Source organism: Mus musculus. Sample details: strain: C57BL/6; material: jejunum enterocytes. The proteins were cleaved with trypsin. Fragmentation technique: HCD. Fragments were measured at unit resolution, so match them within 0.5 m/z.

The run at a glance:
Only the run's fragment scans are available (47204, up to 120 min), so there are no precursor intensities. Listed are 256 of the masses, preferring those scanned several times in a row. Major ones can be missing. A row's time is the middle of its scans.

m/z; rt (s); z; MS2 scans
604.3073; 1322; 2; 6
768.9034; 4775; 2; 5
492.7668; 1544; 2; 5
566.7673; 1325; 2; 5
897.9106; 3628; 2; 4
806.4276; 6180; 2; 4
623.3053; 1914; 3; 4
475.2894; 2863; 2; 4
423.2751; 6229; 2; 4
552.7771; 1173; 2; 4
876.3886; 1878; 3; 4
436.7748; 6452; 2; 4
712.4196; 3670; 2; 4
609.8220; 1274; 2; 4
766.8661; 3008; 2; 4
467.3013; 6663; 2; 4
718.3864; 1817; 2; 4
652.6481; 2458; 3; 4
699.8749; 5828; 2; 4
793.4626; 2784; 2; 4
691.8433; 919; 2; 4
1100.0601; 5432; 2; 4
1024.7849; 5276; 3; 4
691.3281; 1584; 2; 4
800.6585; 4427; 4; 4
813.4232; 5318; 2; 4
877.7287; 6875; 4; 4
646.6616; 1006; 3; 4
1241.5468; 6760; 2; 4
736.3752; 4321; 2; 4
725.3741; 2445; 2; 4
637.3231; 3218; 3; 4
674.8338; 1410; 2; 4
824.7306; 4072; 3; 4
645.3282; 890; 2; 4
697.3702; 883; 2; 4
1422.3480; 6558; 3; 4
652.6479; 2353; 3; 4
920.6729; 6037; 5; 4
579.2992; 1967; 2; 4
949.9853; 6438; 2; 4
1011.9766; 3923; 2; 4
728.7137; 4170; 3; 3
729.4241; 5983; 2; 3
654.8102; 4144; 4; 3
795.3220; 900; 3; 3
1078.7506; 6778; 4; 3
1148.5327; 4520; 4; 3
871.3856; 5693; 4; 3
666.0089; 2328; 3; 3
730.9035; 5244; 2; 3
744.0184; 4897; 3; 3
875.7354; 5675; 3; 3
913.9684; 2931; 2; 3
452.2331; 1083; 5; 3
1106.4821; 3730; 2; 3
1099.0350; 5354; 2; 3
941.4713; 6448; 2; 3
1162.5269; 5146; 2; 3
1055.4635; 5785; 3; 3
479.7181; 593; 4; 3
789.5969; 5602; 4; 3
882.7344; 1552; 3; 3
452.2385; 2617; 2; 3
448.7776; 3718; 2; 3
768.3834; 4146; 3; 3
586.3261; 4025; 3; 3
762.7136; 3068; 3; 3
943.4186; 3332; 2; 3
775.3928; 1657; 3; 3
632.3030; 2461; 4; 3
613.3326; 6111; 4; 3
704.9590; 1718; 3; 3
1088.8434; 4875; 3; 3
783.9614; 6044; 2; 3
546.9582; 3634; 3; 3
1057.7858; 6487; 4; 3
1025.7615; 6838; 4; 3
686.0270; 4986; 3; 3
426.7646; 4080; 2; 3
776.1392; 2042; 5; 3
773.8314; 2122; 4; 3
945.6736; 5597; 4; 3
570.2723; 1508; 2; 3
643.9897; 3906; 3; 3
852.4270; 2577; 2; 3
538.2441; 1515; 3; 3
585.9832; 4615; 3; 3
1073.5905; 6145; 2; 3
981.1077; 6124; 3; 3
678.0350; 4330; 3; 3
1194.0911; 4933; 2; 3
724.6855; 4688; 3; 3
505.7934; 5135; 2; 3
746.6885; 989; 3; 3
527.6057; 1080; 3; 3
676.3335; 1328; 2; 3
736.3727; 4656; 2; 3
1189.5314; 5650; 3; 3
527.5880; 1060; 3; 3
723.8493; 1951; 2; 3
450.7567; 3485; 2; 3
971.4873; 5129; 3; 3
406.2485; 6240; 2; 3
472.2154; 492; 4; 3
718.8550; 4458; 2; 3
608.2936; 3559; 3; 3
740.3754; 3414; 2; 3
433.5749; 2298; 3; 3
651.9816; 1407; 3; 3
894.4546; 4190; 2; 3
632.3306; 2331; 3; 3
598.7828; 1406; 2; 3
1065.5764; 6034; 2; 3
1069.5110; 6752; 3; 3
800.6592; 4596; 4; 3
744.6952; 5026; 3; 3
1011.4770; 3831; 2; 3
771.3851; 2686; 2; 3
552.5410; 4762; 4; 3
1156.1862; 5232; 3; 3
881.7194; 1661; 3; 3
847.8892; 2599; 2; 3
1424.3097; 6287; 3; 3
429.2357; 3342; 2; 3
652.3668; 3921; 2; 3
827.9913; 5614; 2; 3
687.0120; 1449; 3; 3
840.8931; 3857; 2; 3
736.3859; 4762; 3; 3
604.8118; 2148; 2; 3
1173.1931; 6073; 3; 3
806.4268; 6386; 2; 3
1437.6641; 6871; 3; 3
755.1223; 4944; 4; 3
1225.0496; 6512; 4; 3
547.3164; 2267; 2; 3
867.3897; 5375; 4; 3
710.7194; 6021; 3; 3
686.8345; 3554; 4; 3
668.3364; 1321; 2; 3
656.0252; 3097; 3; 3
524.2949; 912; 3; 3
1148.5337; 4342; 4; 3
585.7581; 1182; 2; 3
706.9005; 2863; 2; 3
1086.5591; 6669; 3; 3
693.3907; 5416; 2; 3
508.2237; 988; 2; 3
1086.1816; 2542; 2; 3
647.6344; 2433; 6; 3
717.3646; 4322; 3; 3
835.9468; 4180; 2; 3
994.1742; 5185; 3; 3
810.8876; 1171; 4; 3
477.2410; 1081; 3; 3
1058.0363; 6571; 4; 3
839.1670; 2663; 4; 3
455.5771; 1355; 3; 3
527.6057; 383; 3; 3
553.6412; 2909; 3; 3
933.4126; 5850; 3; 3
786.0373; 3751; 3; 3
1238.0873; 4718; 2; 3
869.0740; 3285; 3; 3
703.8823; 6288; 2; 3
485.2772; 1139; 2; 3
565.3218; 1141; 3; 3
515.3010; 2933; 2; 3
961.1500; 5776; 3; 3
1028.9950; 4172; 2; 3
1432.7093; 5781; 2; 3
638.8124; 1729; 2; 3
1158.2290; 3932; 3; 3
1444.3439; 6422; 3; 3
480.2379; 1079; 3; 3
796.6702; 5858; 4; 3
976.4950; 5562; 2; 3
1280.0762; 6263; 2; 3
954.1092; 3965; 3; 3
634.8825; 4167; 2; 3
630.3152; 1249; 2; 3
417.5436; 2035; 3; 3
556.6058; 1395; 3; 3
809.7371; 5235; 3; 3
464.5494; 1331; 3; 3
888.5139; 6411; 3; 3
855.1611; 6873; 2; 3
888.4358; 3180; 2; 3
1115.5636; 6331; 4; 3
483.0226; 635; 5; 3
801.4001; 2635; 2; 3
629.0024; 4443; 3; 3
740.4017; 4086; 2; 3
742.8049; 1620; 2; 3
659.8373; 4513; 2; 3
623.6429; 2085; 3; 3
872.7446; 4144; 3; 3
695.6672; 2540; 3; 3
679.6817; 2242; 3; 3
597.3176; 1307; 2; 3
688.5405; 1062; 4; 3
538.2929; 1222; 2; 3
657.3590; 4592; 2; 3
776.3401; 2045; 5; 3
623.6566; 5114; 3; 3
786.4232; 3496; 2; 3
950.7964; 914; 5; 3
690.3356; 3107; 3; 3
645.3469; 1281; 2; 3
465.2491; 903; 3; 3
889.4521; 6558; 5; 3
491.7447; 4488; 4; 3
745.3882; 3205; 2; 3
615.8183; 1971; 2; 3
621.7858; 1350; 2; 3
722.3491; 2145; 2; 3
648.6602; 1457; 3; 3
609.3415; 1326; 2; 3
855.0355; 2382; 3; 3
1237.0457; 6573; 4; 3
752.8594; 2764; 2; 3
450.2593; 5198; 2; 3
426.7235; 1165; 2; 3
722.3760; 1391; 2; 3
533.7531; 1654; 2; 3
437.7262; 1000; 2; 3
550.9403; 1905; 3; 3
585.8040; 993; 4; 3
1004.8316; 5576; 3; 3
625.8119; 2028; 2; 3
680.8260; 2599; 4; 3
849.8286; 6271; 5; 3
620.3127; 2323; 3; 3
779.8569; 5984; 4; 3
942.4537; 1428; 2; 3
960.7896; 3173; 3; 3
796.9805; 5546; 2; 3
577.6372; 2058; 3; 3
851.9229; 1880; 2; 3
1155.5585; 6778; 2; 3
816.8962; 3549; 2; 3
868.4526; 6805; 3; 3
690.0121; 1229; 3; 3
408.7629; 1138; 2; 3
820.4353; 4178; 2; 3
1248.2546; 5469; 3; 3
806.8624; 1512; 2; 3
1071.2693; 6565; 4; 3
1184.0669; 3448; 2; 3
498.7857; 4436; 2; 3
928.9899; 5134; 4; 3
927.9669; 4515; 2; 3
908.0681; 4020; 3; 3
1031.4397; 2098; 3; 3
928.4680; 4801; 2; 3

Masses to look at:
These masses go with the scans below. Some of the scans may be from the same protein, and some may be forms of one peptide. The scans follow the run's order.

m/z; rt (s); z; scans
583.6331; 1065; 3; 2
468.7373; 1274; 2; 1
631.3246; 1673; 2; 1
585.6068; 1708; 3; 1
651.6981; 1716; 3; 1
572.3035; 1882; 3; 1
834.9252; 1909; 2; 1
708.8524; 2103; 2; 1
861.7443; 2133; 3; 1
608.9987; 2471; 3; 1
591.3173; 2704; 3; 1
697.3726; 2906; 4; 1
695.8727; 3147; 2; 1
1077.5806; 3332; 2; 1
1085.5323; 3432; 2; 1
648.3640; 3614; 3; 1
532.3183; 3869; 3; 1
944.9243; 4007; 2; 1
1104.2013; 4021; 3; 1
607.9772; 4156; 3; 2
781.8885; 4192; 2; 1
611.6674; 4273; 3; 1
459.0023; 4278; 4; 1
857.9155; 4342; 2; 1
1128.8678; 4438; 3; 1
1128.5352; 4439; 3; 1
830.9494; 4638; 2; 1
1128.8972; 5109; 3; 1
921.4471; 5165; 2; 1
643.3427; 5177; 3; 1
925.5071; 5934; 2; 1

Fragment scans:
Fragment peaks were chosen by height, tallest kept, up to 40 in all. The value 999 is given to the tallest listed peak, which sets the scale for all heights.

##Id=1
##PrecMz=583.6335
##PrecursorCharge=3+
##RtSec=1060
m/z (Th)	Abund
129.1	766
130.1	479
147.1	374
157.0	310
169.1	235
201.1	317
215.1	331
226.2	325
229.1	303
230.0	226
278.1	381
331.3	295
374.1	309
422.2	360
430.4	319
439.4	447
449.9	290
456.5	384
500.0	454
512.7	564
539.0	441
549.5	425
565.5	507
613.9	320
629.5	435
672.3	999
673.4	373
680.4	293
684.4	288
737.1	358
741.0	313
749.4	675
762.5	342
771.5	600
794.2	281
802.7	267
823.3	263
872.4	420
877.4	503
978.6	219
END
Potential peptides:
1. LRGTEDVTKDINEMK | confident
Source protein: Solute carrier family 2, facilitated glucose transporter member 2 (Slc2a2, P14246)
Peaks accounted for: 147.1 -> y1, 278.1 -> y2, 749.4 -> y6, 877.4 -> y7, 439.4 -> y7++, 978.6 -> y8, 672.3 -> b6, 771.5 -> b7, 872.4 -> b8, 129.1 -> y1-H2O, 673.4 -> b6 isotope

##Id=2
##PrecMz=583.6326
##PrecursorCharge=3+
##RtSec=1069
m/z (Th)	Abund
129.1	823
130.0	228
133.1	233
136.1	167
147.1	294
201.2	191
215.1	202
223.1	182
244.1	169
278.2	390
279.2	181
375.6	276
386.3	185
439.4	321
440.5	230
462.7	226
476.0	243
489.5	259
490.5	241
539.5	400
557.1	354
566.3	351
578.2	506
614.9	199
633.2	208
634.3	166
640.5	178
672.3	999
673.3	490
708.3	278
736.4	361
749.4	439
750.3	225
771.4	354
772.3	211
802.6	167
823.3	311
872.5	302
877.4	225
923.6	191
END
Same precursor as scan 1 and at about the same time. The peaks in common include that scan's b7, b8, y1, y2, y6, y7 and y7++.
Potential peptides:
1. LRGTEDVTKDINEMK | confident
Source protein: Solute carrier family 2, facilitated glucose transporter member 2 (Slc2a2, P14246)
Peaks accounted for: 147.1 -> y1, 278.2 -> y2, 634.3 -> y5, 749.4 -> y6, 877.4 -> y7, 439.4 -> y7++, 539.5 -> y9++, 136.1 -> b2++, 215.1 -> b4++, 771.4 -> b7, 386.3 -> b7++, 872.5 -> b8, 614.9 -> b11++, 736.4 -> b13++, 129.1 -> y1-H2O, 672.3 -> b6 or b12++, 750.3 -> y6 isotope, 772.3 -> b7 isotope

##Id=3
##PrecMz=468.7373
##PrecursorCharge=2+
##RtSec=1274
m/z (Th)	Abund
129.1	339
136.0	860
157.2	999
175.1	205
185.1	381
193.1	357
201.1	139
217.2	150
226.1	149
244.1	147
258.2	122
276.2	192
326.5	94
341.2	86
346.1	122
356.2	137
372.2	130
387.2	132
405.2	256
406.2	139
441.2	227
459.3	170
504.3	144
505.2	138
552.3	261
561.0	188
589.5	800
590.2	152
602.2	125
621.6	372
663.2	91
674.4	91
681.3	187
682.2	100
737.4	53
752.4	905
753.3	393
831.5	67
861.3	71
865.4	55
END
Potential peptides:
1. ALAEFEEK | confident
Source protein: Protein FAM133B (Fam133b, Q9CVI2)
Peaks accounted for: 276.2 -> y2, 405.2 -> y3, 552.3 -> y4, 681.3 -> y5, 341.2 -> y5++, 752.4 -> y6, 865.4 -> y7, 185.1 -> b2, 129.1 -> y1-H2O, 258.2 -> y2-H2O, 387.2 -> y3-H2O, 157.2 -> a2, 504.3 -> a5, 682.2 -> y5 isotope, 753.3 -> y6 isotope

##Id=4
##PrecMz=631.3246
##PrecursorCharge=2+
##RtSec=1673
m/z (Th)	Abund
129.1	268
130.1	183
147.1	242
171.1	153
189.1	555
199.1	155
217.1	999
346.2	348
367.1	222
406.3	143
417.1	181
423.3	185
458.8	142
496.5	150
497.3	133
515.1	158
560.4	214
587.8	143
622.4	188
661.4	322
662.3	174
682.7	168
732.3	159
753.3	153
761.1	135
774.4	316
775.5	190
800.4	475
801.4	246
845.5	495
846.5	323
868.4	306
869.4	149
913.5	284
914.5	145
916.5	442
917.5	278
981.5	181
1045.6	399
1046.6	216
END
Potential peptides:
1. SEEAAITHYLK | confident
Source protein: Interferon induced protein with tetratricopeptide repeats 1B like 2 (Ifit1bl2, Q3U687)
Peaks accounted for: 147.1 -> y1, 423.3 -> y3, 560.4 -> y4, 661.4 -> y5, 774.4 -> y6, 845.5 -> y7, 916.5 -> y8, 458.8 -> y8++, 1045.6 -> y9, 587.8 -> y10++, 217.1 -> b2, 346.2 -> b3, 417.1 -> b4, 129.1 -> y1-H2O, 406.3 -> y3-NH3, 199.1 -> b2-H2O, 189.1 -> a2, 622.4 -> parent-H2O++, 662.3 -> y5 isotope, 775.5 -> y6 isotope, 846.5 -> y7 isotope, 917.5 -> y8 isotope, 1046.6 -> y9 isotope

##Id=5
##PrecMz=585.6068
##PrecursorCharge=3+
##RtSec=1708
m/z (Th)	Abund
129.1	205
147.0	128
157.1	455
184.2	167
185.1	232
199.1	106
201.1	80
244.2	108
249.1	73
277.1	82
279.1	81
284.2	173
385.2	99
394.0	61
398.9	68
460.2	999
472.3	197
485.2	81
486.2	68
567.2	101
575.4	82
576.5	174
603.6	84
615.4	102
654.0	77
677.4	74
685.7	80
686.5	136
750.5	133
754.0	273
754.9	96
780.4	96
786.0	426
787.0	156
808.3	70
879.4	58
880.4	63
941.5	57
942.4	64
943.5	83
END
Potential peptides:
1. ALAEFEEKM(ox)NENWK | probable
Source protein: Protein FAM133B (Fam133b, Q9CVI2)
Peaks accounted for: 147.0 -> y1, 576.5 -> y4, 685.7 -> y10++, 750.5 -> y11++, 786.0 -> y12++, 185.1 -> b2, 385.2 -> b4, 129.1 -> y1-H2O, 157.1 -> a2

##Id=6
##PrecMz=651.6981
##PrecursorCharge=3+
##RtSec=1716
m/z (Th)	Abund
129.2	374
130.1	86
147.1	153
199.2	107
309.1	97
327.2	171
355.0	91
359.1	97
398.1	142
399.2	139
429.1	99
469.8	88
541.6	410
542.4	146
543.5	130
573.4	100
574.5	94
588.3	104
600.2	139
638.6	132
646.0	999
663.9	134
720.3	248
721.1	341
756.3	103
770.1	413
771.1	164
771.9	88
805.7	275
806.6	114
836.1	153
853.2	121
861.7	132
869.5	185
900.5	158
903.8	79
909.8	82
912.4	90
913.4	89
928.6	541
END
Potential peptides:
1. QSQAVIEDARLPLEQKK | confident
Source protein: Ras GTPase-activating-like protein IQGAP2 (Iqgap2, Q3UQ44)
Peaks accounted for: 147.1 -> y1, 541.6 -> y9++, 663.9 -> y11++, 720.3 -> y12++, 770.1 -> y13++, 805.7 -> y14++, 869.5 -> y15++, 756.3 -> b7, 129.2 -> y1-H2O, 327.2 -> b3-NH3, 398.1 -> b4-NH3, 646.0 -> parent-H2O+++

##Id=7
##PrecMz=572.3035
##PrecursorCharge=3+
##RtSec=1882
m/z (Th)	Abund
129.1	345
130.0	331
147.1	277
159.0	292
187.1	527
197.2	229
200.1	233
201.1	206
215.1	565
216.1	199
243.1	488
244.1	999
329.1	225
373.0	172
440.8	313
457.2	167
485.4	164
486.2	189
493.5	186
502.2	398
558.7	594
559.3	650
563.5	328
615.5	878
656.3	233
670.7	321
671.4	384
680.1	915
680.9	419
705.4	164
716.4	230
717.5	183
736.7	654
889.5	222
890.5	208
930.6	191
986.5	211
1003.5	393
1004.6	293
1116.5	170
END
Potential peptides:
1. GGEIEILNNTDNKGIK | confident
Source protein: Ras GTPase-activating-like protein IQGAP2 (Iqgap2, Q3UQ44)
Peaks accounted for: 147.1 -> y1, 159.0 -> y3++, 559.3 -> y5, 889.5 -> y8, 1003.5 -> y9, 502.2 -> y9++, 1116.5 -> y10, 558.7 -> y10++, 373.0 -> y10+++, 615.5 -> y11++, 680.1 -> y12++, 736.7 -> y13++, 244.1 -> b3, 486.2 -> b5, 129.1 -> y1-H2O, 656.3 -> y6-H2O, 986.5 -> y9-NH3, 493.5 -> y9-H2O++, 1004.6 -> y9 isotope

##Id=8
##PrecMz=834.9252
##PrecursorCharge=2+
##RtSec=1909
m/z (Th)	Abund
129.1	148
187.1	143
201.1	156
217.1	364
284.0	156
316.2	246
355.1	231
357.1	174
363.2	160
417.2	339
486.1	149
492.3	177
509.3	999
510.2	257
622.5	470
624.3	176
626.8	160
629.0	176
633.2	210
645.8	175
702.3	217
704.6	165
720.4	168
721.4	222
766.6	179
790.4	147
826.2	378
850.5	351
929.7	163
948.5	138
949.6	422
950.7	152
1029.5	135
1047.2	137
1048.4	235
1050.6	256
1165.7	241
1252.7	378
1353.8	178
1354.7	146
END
Potential peptides:
1. TDVTSDTVEVLPQHK | confident
Source protein: Acyl-CoA dehydrogenase family member 11 (Acad11, Q80XL6)
Peaks accounted for: 509.3 -> y4, 622.5 -> y5, 721.4 -> y6, 850.5 -> y7, 949.6 -> y8, 1050.6 -> y9, 1165.7 -> y10, 1252.7 -> y11, 626.8 -> y11++, 1353.8 -> y12, 217.1 -> b2, 316.2 -> b3, 417.2 -> b4, 720.4 -> b7, 948.5 -> b9, 129.1 -> y1-H2O, 492.3 -> y4-NH3, 702.3 -> b7-H2O, 1029.5 -> b10-H2O, 826.2 -> parent-H2O++, 510.2 -> y4 isotope, 950.7 -> y8 isotope, 1354.7 -> y12 isotope

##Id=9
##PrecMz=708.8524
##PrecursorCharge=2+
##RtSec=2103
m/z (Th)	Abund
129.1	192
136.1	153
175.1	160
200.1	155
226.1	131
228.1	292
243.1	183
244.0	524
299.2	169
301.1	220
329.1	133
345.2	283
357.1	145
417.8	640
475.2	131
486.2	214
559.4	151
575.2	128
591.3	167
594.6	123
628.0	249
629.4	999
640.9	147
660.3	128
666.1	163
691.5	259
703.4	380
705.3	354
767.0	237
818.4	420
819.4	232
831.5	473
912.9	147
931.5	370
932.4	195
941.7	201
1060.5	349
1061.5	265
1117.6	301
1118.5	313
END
Compared with scan 7, the neutral mass is about 298.20 Da lighter. Recurring here: that scan's b3 and b5. Moved by the same mass: that scan's y8 to 591.3 (y5 here), y9 to 705.3 (y6 here), y10 to 818.4 (y7 here).
Potential peptides:
1. GGEIEILNNTDNK | confident
Source protein: Ras GTPase-activating-like protein IQGAP2 (Iqgap2, Q3UQ44)
Peaks accounted for: 591.3 -> y5, 705.3 -> y6, 818.4 -> y7, 931.5 -> y8, 1060.5 -> y9, 244.0 -> b3, 357.1 -> b4, 486.2 -> b5, 129.1 -> y1-H2O, 243.1 -> y2-H2O, 226.1 -> b3-H2O, 329.1 -> a4, 819.4 -> y7 isotope, 932.4 -> y8 isotope, 1061.5 -> y9 isotope

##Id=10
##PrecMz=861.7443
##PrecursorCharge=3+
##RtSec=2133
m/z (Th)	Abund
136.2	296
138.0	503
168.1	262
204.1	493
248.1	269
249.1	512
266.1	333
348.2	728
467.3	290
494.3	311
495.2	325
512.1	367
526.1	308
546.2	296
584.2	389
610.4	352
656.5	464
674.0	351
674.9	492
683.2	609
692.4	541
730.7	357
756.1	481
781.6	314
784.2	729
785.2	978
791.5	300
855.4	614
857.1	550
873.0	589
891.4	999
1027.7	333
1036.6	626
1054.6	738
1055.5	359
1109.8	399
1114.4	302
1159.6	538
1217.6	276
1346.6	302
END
Potential peptides:
1. QHVFPAEKEVAEYYAQSGNSAEK at M+1 | probable
Source protein: Acyl-CoA dehydrogenase family member 11 (Acad11, Q80XL6)
Peaks accounted for: 692.4 -> y7, 891.4 -> y9, 1054.6 -> y10, 1217.6 -> y11, 1346.6 -> y12, 674.0 -> y12++, 1109.8 -> y20++, 266.1 -> b2, 512.1 -> b4, 683.2 -> b12++, 248.1 -> b2-H2O, 855.4 -> parent-H2O+++, 136.2 -> imm Y, 1055.5 -> y10 isotope

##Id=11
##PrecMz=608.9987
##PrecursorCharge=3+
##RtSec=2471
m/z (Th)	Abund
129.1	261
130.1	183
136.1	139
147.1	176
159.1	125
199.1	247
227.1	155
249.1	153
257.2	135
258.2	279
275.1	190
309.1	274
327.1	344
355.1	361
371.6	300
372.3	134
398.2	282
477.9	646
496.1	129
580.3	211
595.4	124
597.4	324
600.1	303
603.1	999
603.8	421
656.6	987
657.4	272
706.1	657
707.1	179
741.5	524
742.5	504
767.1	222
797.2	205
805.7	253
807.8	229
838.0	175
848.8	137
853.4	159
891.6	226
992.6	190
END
Relative to scan 6, the neutral mass is about 128.10 Da lighter. Shared peaks include that scan's y1. Shifted by that mass, divided by the ion's charge: scan 6's y9++ to 477.9 (y8++ here), y11++ to 600.1 (y10++ here), y12++ to 656.6 (y11++ here), y13++ to 706.1 (y12++ here), y14++ to 741.5 (y13++ here).
Potential peptides:
1. QSQAVIEDARLPLEQK | confident
Source protein: Ras GTPase-activating-like protein IQGAP2 (Iqgap2, Q3UQ44)
Peaks accounted for: 147.1 -> y1, 275.1 -> y2, 477.9 -> y8++, 600.1 -> y10++, 656.6 -> y11++, 706.1 -> y12++, 741.5 -> y13++, 805.7 -> y14++, 848.8 -> y15++, 129.1 -> y1-H2O, 257.2 -> y2-H2O, 258.2 -> y2-NH3, 199.1 -> b2-NH3, 327.1 -> b3-NH3, 398.2 -> b4-NH3, 496.1 -> b5-H2O, 853.4 -> b8-H2O, 767.1 -> b14-H2O++, 597.4 -> b11-H2O++ or y5-NH3, 603.1 -> parent-H2O+++

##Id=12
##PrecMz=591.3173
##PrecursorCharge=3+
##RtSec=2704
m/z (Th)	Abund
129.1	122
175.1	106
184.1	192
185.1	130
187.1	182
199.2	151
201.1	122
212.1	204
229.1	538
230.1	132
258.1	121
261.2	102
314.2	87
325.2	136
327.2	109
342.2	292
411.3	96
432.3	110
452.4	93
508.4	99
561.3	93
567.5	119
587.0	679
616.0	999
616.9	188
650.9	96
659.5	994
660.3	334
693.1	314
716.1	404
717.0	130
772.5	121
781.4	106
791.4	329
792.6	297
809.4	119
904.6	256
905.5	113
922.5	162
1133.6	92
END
Potential peptides:
1. NNLLSPTQIMVEKER | confident
Source protein: RCC1 and BTB domain-containing protein 1 (Rcbtb1, A0A0R4J025)
Peaks accounted for: 175.1 -> y1, 432.3 -> y3, 561.3 -> y4, 660.3 -> y5, 791.4 -> y6, 904.6 -> y7, 1133.6 -> y9, 567.5 -> y9++, 616.0 -> y10++, 659.5 -> y11++, 716.1 -> y12++, 772.5 -> y13++, 229.1 -> b2, 342.2 -> b3, 212.1 -> b2-NH3, 325.2 -> b3-NH3, 201.1 -> a2, 314.2 -> a3, 905.5 -> y7 isotope

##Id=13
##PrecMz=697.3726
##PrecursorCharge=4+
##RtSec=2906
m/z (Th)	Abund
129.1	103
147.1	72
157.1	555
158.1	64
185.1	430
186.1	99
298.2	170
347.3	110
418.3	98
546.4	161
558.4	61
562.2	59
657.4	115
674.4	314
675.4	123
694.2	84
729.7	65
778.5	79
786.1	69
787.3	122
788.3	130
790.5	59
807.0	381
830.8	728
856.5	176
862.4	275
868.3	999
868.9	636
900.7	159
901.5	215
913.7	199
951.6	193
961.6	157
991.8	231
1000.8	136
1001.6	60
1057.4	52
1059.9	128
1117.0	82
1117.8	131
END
Potential peptides:
1. ALLAGKDSETGENIRQAASSLQQASLK | confident
Source protein: Stress-70 protein, mitochondrial (Hspa9, P38647)
Peaks accounted for: 147.1 -> y1, 347.3 -> y3, 418.3 -> y4, 546.4 -> y5, 674.4 -> y6, 961.6 -> y9, 694.2 -> y13++, 951.6 -> y18++, 1059.9 -> y20++, 1117.0 -> y21++, 807.0 -> y23+++, 830.8 -> y24+++, 868.3 -> y25+++, 185.1 -> b2, 298.2 -> b3, 778.5 -> b15++, 562.2 -> b16+++, 913.7 -> b18++, 1000.8 -> b20++, 1057.4 -> b21++, 790.5 -> b23+++, 129.1 -> y1-H2O, 657.4 -> y6-NH3, 856.5 -> y8-H2O, 868.9 -> b17-H2O++, 991.8 -> b20-H2O++, 157.1 -> a2, 675.4 -> y6 isotope

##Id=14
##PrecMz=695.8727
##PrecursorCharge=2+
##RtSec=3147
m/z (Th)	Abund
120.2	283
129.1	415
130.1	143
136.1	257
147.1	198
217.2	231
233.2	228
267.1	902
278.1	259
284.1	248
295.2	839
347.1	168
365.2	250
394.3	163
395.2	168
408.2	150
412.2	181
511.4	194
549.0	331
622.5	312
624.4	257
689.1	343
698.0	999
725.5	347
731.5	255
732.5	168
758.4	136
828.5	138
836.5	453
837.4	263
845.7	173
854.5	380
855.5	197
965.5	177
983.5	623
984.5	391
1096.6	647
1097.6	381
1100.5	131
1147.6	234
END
Potential peptides:
1. FFLEETLVQHK | confident
Source protein: Opioid growth factor receptor (Ogfr, Q99PG2)
Peaks accounted for: 147.1 -> y1, 284.1 -> y2, 412.2 -> y3, 511.4 -> y4, 624.4 -> y5, 725.5 -> y6, 854.5 -> y7, 983.5 -> y8, 1096.6 -> y9, 549.0 -> y9++, 622.5 -> y10++, 295.2 -> b2, 408.2 -> b3, 129.1 -> y1-H2O, 395.2 -> y3-NH3, 965.5 -> y8-H2O, 278.1 -> b2-NH3, 267.1 -> a2, 855.5 -> y7 isotope, 984.5 -> y8 isotope, 1097.6 -> y9 isotope

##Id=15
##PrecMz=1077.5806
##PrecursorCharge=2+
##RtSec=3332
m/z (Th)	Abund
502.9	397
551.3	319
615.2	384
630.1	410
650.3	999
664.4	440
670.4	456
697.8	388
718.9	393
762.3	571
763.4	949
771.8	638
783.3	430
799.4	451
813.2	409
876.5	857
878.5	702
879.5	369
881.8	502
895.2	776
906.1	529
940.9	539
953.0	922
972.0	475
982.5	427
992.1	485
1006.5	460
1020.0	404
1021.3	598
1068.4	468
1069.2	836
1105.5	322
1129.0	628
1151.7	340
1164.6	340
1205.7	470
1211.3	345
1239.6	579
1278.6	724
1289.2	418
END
Potential peptides:
1. LHDKGVLLGIDDLQTNQFK | probable
Source protein: Ras GTPase-activating-like protein IQGAP2 (Iqgap2, Q3UQ44)
Peaks accounted for: 878.5 -> y7, 1278.6 -> y11, 895.2 -> y16++, 551.3 -> b5, 650.3 -> b6, 763.4 -> b7, 876.5 -> b8, 1068.4 -> parent-H2O++, 879.5 -> y7 isotope

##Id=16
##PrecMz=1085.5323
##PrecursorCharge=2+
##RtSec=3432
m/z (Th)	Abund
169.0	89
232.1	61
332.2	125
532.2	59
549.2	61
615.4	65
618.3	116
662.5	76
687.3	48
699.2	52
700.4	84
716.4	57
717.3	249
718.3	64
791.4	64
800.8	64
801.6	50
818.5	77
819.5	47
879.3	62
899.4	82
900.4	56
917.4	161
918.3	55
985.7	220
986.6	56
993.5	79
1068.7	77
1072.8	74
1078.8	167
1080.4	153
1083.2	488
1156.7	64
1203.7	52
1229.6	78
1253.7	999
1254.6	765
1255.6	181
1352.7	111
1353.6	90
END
Potential peptides:
1. LSPAYTGQVPYNYNQLEGR | confident
Source protein: Isoform 2 of Spectrin beta chain, non-erythrocytic 1 (Sptbn1, Q62261-2)
Peaks accounted for: 232.1 -> y2, 716.4 -> y6, 993.5 -> y8, 1156.7 -> y9, 1253.7 -> y10, 1352.7 -> y11, 985.7 -> y17++, 532.2 -> b5, 818.5 -> b8, 917.4 -> b9, 618.3 -> y10-H2O++, 615.4 -> b6-H2O, 801.6 -> b8-NH3, 899.4 -> b9-H2O, 662.5 -> a7, 819.5 -> b8 isotope, 900.4 -> b9-H2O isotope, 918.3 -> b9 isotope, 1254.6 -> y10 isotope, 1353.6 -> y11 isotope

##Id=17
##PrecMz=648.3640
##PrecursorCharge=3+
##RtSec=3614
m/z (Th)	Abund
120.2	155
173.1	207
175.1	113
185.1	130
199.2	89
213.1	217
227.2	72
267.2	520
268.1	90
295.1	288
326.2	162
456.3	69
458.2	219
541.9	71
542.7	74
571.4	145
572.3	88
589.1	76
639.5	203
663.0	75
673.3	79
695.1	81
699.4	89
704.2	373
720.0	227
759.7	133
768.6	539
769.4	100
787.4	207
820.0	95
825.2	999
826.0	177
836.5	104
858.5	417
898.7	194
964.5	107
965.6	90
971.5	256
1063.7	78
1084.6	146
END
Relative to scan 14, the neutral mass is about 552.34 Da heavier. Shared peaks include scan 14's b2. Shifted by that mass, divided by the ion's charge: scan 14's y1 to 699.4 (y6 here), y2 to 836.5 (y7 here), y3 to 964.5 (y8 here), y4 to 1063.7 (y9 here), y9++ to 825.2 (y14++ here).
Potential peptides:
1. FFLEETLVQHKLPSVR | confident
Source protein: Opioid growth factor receptor (Ogfr, Q99PG2)
Peaks accounted for: 175.1 -> y1, 458.2 -> y4, 571.4 -> y5, 699.4 -> y6, 836.5 -> y7, 964.5 -> y8, 1063.7 -> y9, 589.1 -> y10++, 639.5 -> y11++, 704.2 -> y12++, 768.6 -> y13++, 825.2 -> y14++, 898.7 -> y15++, 295.1 -> b2, 759.7 -> y13-H2O++, 267.2 -> a2

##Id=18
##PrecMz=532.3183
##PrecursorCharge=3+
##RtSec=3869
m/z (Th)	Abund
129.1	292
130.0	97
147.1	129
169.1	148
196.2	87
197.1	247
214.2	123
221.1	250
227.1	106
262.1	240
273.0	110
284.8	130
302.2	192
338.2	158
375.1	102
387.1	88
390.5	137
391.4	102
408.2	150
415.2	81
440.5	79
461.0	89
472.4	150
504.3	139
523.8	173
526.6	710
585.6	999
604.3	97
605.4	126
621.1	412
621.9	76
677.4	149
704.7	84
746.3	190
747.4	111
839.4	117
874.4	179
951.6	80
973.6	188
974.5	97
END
Potential peptides:
1. QLLAPVVKEIIEDK | confident
Source protein: Ras GTPase-activating-like protein IQGAP2 (Iqgap2, Q3UQ44)
Peaks accounted for: 147.1 -> y1, 262.1 -> y2, 196.2 -> y3++, 504.3 -> y4, 746.3 -> y6, 874.4 -> y7, 973.6 -> y8, 585.6 -> y10++, 621.1 -> y11++, 677.4 -> y12++, 129.1 -> y1-H2O, 338.2 -> b3-NH3, 408.2 -> b4-H2O, 604.3 -> b6-H2O, 605.4 -> b6-NH3, 214.2 -> a2, 526.6 -> parent-H2O+++, 747.4 -> y6 isotope, 974.5 -> y8 isotope

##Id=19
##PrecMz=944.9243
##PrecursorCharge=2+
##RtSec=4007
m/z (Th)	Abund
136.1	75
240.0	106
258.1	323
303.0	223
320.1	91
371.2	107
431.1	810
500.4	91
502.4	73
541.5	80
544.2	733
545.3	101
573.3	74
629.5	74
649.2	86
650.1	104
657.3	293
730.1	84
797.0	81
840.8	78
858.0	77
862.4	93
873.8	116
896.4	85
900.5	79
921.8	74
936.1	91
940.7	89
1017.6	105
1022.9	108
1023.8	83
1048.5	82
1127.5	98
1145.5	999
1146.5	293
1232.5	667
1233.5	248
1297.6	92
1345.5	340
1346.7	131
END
Potential peptides:
1. (ac)-MEQLLSPSNMSEESHK | confident
Source protein: Interferon induced protein with tetratricopeptide repeats 1B like 2 (Ifit1bl2, Q3U687)
Peaks accounted for: 371.2 -> y3, 500.4 -> y4, 1048.5 -> y9, 1145.5 -> y10, 573.3 -> y10++, 1232.5 -> y11, 1345.5 -> y12, 730.1 -> y13++, 303.0 -> b2, 431.1 -> b3, 544.2 -> b4, 657.3 -> b5, 1127.5 -> y10-H2O, 900.5 -> a8, 936.1 -> parent-H2O++, 545.3 -> b4 isotope, 1146.5 -> y10 isotope, 1233.5 -> y11 isotope, 1346.7 -> y12 isotope

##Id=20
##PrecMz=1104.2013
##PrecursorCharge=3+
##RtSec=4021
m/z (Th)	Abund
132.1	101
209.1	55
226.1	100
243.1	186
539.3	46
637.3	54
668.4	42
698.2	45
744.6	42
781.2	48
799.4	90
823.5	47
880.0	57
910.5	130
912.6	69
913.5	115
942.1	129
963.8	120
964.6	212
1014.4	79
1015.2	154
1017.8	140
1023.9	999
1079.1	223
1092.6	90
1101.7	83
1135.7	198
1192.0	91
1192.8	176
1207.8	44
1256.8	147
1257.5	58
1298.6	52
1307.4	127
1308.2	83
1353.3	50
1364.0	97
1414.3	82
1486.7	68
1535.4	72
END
Potential peptides:
1. NQPGSTLTEILETPATGQQELEHAKDMESR | probable
Source protein: Ras GTPase-activating-like protein IQGAP2 (Iqgap2, Q3UQ44)
Peaks accounted for: 637.3 -> y5, 880.0 -> y15++, 963.8 -> y17++, 1014.4 -> y18++, 1079.1 -> y19++, 1135.7 -> y20++, 1192.0 -> y21++, 1256.8 -> y22++, 1307.4 -> y23++, 1364.0 -> y24++, 1414.3 -> y25++, 1486.7 -> y27++, 1023.9 -> y28+++, 243.1 -> b2, 698.2 -> b7, 799.4 -> b8, 226.1 -> b2-NH3, 781.2 -> b8-H2O, 910.5 -> b9-H2O

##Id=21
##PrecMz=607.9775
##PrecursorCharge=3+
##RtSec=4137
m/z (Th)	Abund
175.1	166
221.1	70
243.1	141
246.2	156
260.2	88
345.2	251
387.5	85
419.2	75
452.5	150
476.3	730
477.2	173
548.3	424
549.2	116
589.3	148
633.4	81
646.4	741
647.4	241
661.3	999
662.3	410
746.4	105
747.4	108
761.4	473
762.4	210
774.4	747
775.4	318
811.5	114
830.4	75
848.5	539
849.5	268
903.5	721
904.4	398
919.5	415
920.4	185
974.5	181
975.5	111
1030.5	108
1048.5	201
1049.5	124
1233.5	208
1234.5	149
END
Potential peptides:
1. RFDEILEASDGIMVAR | confident
Source protein: Pyruvate kinase PKM (Pkm, P52480)
Peaks accounted for: 175.1 -> y1, 246.2 -> y2, 345.2 -> y3, 476.3 -> y4, 589.3 -> y5, 646.4 -> y6, 761.4 -> y7, 848.5 -> y8, 919.5 -> y9, 1048.5 -> y10, 419.2 -> b3, 548.3 -> b4, 661.3 -> b5, 774.4 -> b6, 903.5 -> b7, 452.5 -> b7++, 974.5 -> b8, 1233.5 -> b11, 830.4 -> y8-H2O, 1030.5 -> y10-H2O, 633.4 -> a5, 746.4 -> a6, 477.2 -> y4 isotope, 549.2 -> b4 isotope, 647.4 -> y6 isotope, 662.3 -> b5 isotope, 762.4 -> y7 isotope, 775.4 -> b6 isotope, 849.5 -> y8 isotope, 904.4 -> b7 isotope, 920.4 -> y9 isotope, 975.5 -> b8 isotope, 1049.5 -> y10 isotope, 1234.5 -> b11 isotope

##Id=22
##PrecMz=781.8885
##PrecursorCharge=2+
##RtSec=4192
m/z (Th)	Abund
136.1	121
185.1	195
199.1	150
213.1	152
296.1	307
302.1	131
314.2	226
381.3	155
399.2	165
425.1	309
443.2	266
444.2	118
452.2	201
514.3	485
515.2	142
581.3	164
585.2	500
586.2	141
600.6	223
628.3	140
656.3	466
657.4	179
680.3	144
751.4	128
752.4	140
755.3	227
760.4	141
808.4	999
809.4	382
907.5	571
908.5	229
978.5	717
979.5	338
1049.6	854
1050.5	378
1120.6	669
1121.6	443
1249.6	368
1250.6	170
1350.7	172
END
Potential peptides:
1. DPTEAAAVGAVEASFK | confident
Source protein: Pyruvate kinase PKM (Pkm, P52480)
Peaks accounted for: 381.3 -> y3, 452.2 -> y4, 581.3 -> y5, 680.3 -> y6, 751.4 -> y7, 808.4 -> y8, 907.5 -> y9, 978.5 -> y10, 1049.6 -> y11, 1120.6 -> y12, 1249.6 -> y13, 1350.7 -> y14, 213.1 -> b2, 314.2 -> b3, 443.2 -> b4, 514.3 -> b5, 585.2 -> b6, 656.3 -> b7, 755.3 -> b8, 296.1 -> b3-H2O, 425.1 -> b4-H2O, 185.1 -> a2, 628.3 -> a7, 515.2 -> b5 isotope, 586.2 -> b6 isotope, 657.4 -> b7 isotope, 809.4 -> y8 isotope, 908.5 -> y9 isotope, 979.5 -> y10 isotope, 1050.5 -> y11 isotope, 1121.6 -> y12 isotope, 1250.6 -> y13 isotope

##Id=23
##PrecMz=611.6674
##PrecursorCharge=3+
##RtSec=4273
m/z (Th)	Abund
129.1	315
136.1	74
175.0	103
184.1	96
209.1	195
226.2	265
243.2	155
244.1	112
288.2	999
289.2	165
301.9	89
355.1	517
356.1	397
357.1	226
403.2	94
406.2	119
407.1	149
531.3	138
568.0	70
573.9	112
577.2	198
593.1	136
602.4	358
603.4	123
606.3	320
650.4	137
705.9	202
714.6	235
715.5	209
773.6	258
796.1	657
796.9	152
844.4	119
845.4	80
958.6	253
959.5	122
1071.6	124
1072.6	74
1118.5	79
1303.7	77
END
Potential peptides:
1. NKYQDILNEIAKDIR | confident
Source protein: Ras GTPase-activating-like protein IQGAP2 (Iqgap2, Q3UQ44)
Peaks accounted for: 175.0 -> y1, 288.2 -> y2, 403.2 -> y3, 531.3 -> y4, 602.4 -> y5, 301.9 -> y5++, 715.5 -> y6, 844.4 -> y7, 958.6 -> y8, 1071.6 -> y9, 593.1 -> y10++, 650.4 -> y11++, 714.6 -> y12++, 796.1 -> y13++, 573.9 -> y14+++, 243.2 -> b2, 406.2 -> b3, 1118.5 -> b9, 773.6 -> b13++, 226.2 -> b2-NH3, 136.1 -> imm Y, 603.4 -> y5 isotope, 845.4 -> y7 isotope, 959.5 -> y8 isotope, 1072.6 -> y9 isotope

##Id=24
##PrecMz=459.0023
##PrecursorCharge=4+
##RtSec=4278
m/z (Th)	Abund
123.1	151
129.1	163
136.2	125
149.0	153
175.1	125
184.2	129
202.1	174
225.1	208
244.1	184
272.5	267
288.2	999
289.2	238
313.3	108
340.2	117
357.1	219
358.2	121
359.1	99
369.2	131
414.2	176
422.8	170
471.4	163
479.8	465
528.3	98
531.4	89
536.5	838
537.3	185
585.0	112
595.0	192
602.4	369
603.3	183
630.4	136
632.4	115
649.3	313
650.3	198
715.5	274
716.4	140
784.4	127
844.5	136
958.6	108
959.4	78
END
Same neutral mass as scan 23, in a different charge state and at about the same time. Recurring here: that scan's y1, y2, y4, y5, y6, y7 and y8.
Potential peptides:
1. NKYQDILNEIAKDIR | confident
Source protein: Ras GTPase-activating-like protein IQGAP2 (Iqgap2, Q3UQ44)
Peaks accounted for: 175.1 -> y1, 288.2 -> y2, 202.1 -> y3++, 531.4 -> y4, 602.4 -> y5, 715.5 -> y6, 844.5 -> y7, 422.8 -> y7++, 958.6 -> y8, 479.8 -> y8++, 536.5 -> y9++, 649.3 -> b5, 225.1 -> b2-H2O, 632.4 -> b5-NH3, 136.2 -> imm Y, 603.3 -> y5 isotope, 716.4 -> y6 isotope, 959.4 -> y8 isotope

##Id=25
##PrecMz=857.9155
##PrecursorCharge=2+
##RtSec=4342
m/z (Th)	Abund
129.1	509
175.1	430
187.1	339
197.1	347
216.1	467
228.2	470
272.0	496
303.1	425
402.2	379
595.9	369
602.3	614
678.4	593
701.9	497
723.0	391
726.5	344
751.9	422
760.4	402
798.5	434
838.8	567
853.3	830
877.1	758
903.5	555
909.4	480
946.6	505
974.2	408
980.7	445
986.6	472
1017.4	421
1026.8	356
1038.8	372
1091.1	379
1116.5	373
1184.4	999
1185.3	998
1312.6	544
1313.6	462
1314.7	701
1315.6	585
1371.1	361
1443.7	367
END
Potential peptides: not identified

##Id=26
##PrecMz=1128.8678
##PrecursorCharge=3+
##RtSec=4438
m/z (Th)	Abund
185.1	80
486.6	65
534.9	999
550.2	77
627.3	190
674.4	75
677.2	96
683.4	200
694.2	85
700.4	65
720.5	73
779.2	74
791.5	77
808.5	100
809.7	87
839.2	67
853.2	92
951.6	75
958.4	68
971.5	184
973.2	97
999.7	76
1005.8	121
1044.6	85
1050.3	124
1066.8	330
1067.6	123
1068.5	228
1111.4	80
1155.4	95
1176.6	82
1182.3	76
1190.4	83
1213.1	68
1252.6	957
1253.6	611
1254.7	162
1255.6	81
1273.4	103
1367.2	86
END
Potential peptides:
1. GTETTYWLTGMKDQEYNLPSPPTVENQQR at M+1 | probable
Source protein: Guanylyl cyclase C (Gucy2c, Q3UWA6)
Peaks accounted for: 674.4 -> y5, 971.5 -> y8, 486.6 -> y8++, 1068.5 -> y9, 534.9 -> y9++, 1155.4 -> y10, 1252.6 -> y11, 627.3 -> y11++, 683.4 -> y12++, 1273.4 -> y22++, 839.2 -> b7, 1066.8 -> b18++, 1253.6 -> y11 isotope

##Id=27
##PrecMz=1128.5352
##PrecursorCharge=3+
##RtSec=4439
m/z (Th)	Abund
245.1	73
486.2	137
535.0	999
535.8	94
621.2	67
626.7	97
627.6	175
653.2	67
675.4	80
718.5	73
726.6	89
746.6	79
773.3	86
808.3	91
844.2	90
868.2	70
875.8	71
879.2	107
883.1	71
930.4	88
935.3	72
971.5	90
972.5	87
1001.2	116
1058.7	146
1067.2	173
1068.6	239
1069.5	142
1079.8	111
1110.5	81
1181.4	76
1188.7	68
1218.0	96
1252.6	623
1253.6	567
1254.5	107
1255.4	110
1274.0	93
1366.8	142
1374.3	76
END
Potential peptides:
1. GTETTYWLTGMKDQEYNLPSPPTVENQQR | probable
Source protein: Guanylyl cyclase C (Gucy2c, Q3UWA6)
Peaks accounted for: 773.3 -> y6, 971.5 -> y8, 486.2 -> y8++, 1068.6 -> y9, 535.0 -> y9++, 1252.6 -> y11, 626.7 -> y11++, 653.2 -> b6, 1110.5 -> b10, 621.2 -> b11++, 1255.4 -> b22++, 1001.2 -> b17-H2O++, 1069.5 -> y9 isotope, 1253.6 -> y11 isotope

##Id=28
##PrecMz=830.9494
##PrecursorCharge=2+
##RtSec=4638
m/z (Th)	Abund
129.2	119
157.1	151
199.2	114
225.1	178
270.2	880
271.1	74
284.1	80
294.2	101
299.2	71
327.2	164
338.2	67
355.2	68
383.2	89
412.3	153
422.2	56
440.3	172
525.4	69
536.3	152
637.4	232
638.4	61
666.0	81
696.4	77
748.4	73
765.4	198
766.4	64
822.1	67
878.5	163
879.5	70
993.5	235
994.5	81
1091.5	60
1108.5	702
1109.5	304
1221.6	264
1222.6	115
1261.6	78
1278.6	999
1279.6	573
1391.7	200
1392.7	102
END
Relative to scan 15, the neutral mass is about 493.26 Da lighter. The peaks in common include scan 15's y7 and y11. Moved by the same mass: that scan's b6 to 157.1 (b2 here), b7 to 270.2 (b3 here), b8 to 383.2 (b4 here).
Potential peptides:
1. GVLLGIDDLQTNQFK | confident
Source protein: Ras GTPase-activating-like protein IQGAP2 (Iqgap2, Q3UQ44)
Peaks accounted for: 294.2 -> y2, 536.3 -> y4, 637.4 -> y5, 765.4 -> y6, 878.5 -> y7, 993.5 -> y8, 1108.5 -> y9, 1221.6 -> y10, 1278.6 -> y11, 1391.7 -> y12, 696.4 -> y12++, 157.1 -> b2, 270.2 -> b3, 383.2 -> b4, 440.3 -> b5, 748.4 -> y6-NH3, 1091.5 -> y9-NH3, 1261.6 -> y11-NH3, 355.2 -> a4, 412.3 -> a5, 525.4 -> a6, 129.2 -> a2 or y1-H2O, 822.1 -> parent-H2O++, 638.4 -> y5 isotope, 766.4 -> y6 isotope, 994.5 -> y8 isotope, 1109.5 -> y9 isotope, 1279.6 -> y11 isotope, 1392.7 -> y12 isotope

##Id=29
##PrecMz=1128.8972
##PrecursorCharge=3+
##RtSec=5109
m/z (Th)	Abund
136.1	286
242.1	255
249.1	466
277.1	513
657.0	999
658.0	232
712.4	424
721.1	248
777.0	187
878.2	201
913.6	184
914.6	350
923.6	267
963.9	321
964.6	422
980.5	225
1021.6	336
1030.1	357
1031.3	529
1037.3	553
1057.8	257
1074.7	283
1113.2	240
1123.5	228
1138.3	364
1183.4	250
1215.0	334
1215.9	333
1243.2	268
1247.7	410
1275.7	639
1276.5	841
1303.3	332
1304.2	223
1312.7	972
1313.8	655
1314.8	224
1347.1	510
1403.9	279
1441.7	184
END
Potential peptides:
1. YLMGNNSSEDSFLTANTVQPLAETGLQLSKR | probable
Source protein: Acyl-CoA dehydrogenase family member 11 (Acad11, Q80XL6)
Peaks accounted for: 1312.7 -> y12, 657.0 -> y12++, 721.1 -> y13++, 878.2 -> y16++, 913.6 -> y17++, 1303.3 -> y24++, 1347.1 -> y25++, 1403.9 -> y26++, 1074.7 -> y30+++, 277.1 -> b2, 923.6 -> b17++, 1441.7 -> b27++, 914.6 -> b17-H2O++, 249.1 -> a2, 963.9 -> y18++ or b18-H2O++, 1037.3 -> b19++ or y29+++, 136.1 -> imm Y, 1313.8 -> y12 isotope

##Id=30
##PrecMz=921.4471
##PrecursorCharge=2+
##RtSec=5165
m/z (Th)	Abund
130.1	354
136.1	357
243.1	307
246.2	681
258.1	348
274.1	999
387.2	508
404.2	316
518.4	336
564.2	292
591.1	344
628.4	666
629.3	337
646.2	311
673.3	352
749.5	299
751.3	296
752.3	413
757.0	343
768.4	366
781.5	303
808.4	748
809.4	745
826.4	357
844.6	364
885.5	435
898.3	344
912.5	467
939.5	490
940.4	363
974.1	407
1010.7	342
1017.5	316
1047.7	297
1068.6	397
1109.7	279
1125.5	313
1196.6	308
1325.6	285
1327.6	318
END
Potential peptides:
1. SWIEEQEMGSFLSVAK at M+1 | probable
Source protein: Cytosol aminopeptidase (Lap3, Q9CPY7)
Peaks accounted for: 404.2 -> y4, 751.3 -> y7, 808.4 -> y8, 939.5 -> y9, 1068.6 -> y10, 1196.6 -> y11, 1325.6 -> y12, 274.1 -> b2, 387.2 -> b3, 246.2 -> a2, 940.4 -> y9 isotope

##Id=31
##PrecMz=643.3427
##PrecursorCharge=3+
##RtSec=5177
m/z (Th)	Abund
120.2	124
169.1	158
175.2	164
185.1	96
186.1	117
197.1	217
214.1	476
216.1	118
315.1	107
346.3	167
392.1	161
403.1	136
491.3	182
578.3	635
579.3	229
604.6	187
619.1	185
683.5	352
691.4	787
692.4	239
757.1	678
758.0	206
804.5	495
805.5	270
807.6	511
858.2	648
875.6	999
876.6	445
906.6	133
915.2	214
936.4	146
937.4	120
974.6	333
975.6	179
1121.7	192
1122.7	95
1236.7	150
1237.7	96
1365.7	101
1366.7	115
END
Potential peptides:
1. VNTTFEDFVAIISSTKR | confident
Source protein: Pre-mRNA-processing factor 40 homolog A (Prpf40a, Q9R1C7)
Peaks accounted for: 175.2 -> y1, 491.3 -> y4, 578.3 -> y5, 691.4 -> y6, 346.3 -> y6++, 804.5 -> y7, 403.1 -> y7++, 875.6 -> y8, 974.6 -> y9, 1121.7 -> y10, 1236.7 -> y11, 619.1 -> y11++, 1365.7 -> y12, 683.5 -> y12++, 757.1 -> y13++, 807.6 -> y14++, 858.2 -> y15++, 915.2 -> y16++, 214.1 -> b2, 315.1 -> b3, 197.1 -> b2-NH3, 936.4 -> b8-H2O, 186.1 -> a2, 120.2 -> imm F, 579.3 -> y5 isotope, 805.5 -> y7 isotope, 876.6 -> y8 isotope, 975.6 -> y9 isotope, 1122.7 -> y10 isotope

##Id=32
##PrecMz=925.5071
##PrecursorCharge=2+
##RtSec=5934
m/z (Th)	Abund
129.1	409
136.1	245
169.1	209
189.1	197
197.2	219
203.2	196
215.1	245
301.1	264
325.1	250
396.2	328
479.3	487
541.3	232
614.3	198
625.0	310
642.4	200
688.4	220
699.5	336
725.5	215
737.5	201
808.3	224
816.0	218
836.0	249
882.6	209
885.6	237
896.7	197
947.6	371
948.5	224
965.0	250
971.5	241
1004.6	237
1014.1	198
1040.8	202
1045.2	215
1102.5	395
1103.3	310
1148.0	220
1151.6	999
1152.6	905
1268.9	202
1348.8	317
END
Potential peptides:
1. KLDALTTGFGFPVGAATLA | probable
Source protein: Trifunctional enzyme subunit alpha, mitochondrial (Hadha, Q8BMS1)
Peaks accounted for: 203.2 -> y2, 699.5 -> y8, 541.3 -> b5, 642.4 -> b6, 947.6 -> b9, 1004.6 -> b10, 1151.6 -> b11, 625.0 -> b12++, 885.6 -> y10-H2O, 725.5 -> b7-H2O, 948.5 -> b9 isotope, 1152.6 -> b11 isotope

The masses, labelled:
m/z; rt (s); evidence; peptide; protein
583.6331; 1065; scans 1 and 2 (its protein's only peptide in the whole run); LRGTEDVTKDINEMK; Slc2a2 (rests on one peptide)
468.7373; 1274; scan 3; ALAEFEEK; Fam133b
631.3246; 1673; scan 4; SEEAAITHYLK; Ifit1bl2
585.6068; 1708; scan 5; ALAEFEEKM(ox)NENWK; Fam133b
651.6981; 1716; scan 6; QSQAVIEDARLPLEQKK; Iqgap2
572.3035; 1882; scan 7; GGEIEILNNTDNKGIK; Iqgap2
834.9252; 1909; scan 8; TDVTSDTVEVLPQHK; Acad11
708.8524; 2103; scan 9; GGEIEILNNTDNK; Iqgap2
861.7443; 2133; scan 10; QHVFPAEKEVAEYYAQSGNSAEK at M+1; Acad11
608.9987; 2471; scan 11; QSQAVIEDARLPLEQK; Iqgap2
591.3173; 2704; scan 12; NNLLSPTQIMVEKER; Rcbtb1
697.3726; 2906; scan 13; ALLAGKDSETGENIRQAASSLQQASLK; Hspa9
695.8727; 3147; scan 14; FFLEETLVQHK; Ogfr
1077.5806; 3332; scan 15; LHDKGVLLGIDDLQTNQFK; Iqgap2
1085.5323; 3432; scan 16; LSPAYTGQVPYNYNQLEGR; Sptbn1
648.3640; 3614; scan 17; FFLEETLVQHKLPSVR; Ogfr
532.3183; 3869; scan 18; QLLAPVVKEIIEDK; Iqgap2
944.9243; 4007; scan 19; (ac)-MEQLLSPSNMSEESHK; Ifit1bl2
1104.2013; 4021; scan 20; NQPGSTLTEILETPATGQQELEHAKDMESR; Iqgap2
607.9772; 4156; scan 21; RFDEILEASDGIMVAR; Pkm
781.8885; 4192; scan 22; DPTEAAAVGAVEASFK; Pkm
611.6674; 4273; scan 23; NKYQDILNEIAKDIR; Iqgap2
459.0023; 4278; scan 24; NKYQDILNEIAKDIR; Iqgap2
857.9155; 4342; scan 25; not assigned; -
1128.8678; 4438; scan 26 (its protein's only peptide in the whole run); GTETTYWLTGMKDQEYNLPSPPTVENQQR at M+1; Gucy2c (rests on one peptide)
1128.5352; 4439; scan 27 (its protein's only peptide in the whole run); GTETTYWLTGMKDQEYNLPSPPTVENQQR; Gucy2c (rests on one peptide)
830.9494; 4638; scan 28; GVLLGIDDLQTNQFK; Iqgap2
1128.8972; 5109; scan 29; YLMGNNSSEDSFLTANTVQPLAETGLQLSKR; Acad11
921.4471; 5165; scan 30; SWIEEQEMGSFLSVAK at M+1; Lap3
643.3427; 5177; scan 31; VNTTFEDFVAIISSTKR; Prpf40a
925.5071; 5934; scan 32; KLDALTTGFGFPVGAATLA; Hadha

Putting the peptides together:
- Scans 3 and 5: 2 peptides of Protein FAM133B (Fam133b, Q9CVI2). These scans cover residues 57-70 of its 245 residues.
- Scans 4 and 19: 2 peptides of Interferon induced protein with tetratricopeptide repeats 1B like 2 (Ifit1bl2, Q3U687). These scans cover residues 1-16 and 388-398 of its 466 residues.
- Scans 6, 7, 9, 11, 15, 18, 20, 23, 24 and 28: 9 peptides of Ras GTPase-activating-like protein IQGAP2 (Iqgap2, Q3UQ44). These scans cover residues 857-872, 983-996, 1313-1342, 1355-1371, 1391-1405 and 1486-1504 of its 1575 residues.
- Scans 8, 10 and 29: 3 peptides of Acyl-CoA dehydrogenase family member 11 (Acad11, Q80XL6). These scans cover residues 3-17, 326-356 and 391-413 of its 779 residues.
- Scans 14 and 17: 2 peptides of Opioid growth factor receptor (Ogfr, Q99PG2). These scans cover residues 225-240 of its 633 residues.
- Scans 21 and 22: 2 peptides of Pyruvate kinase PKM (Pkm, P52480). These scans cover residues 279-294 and 407-422 of its 531 residues.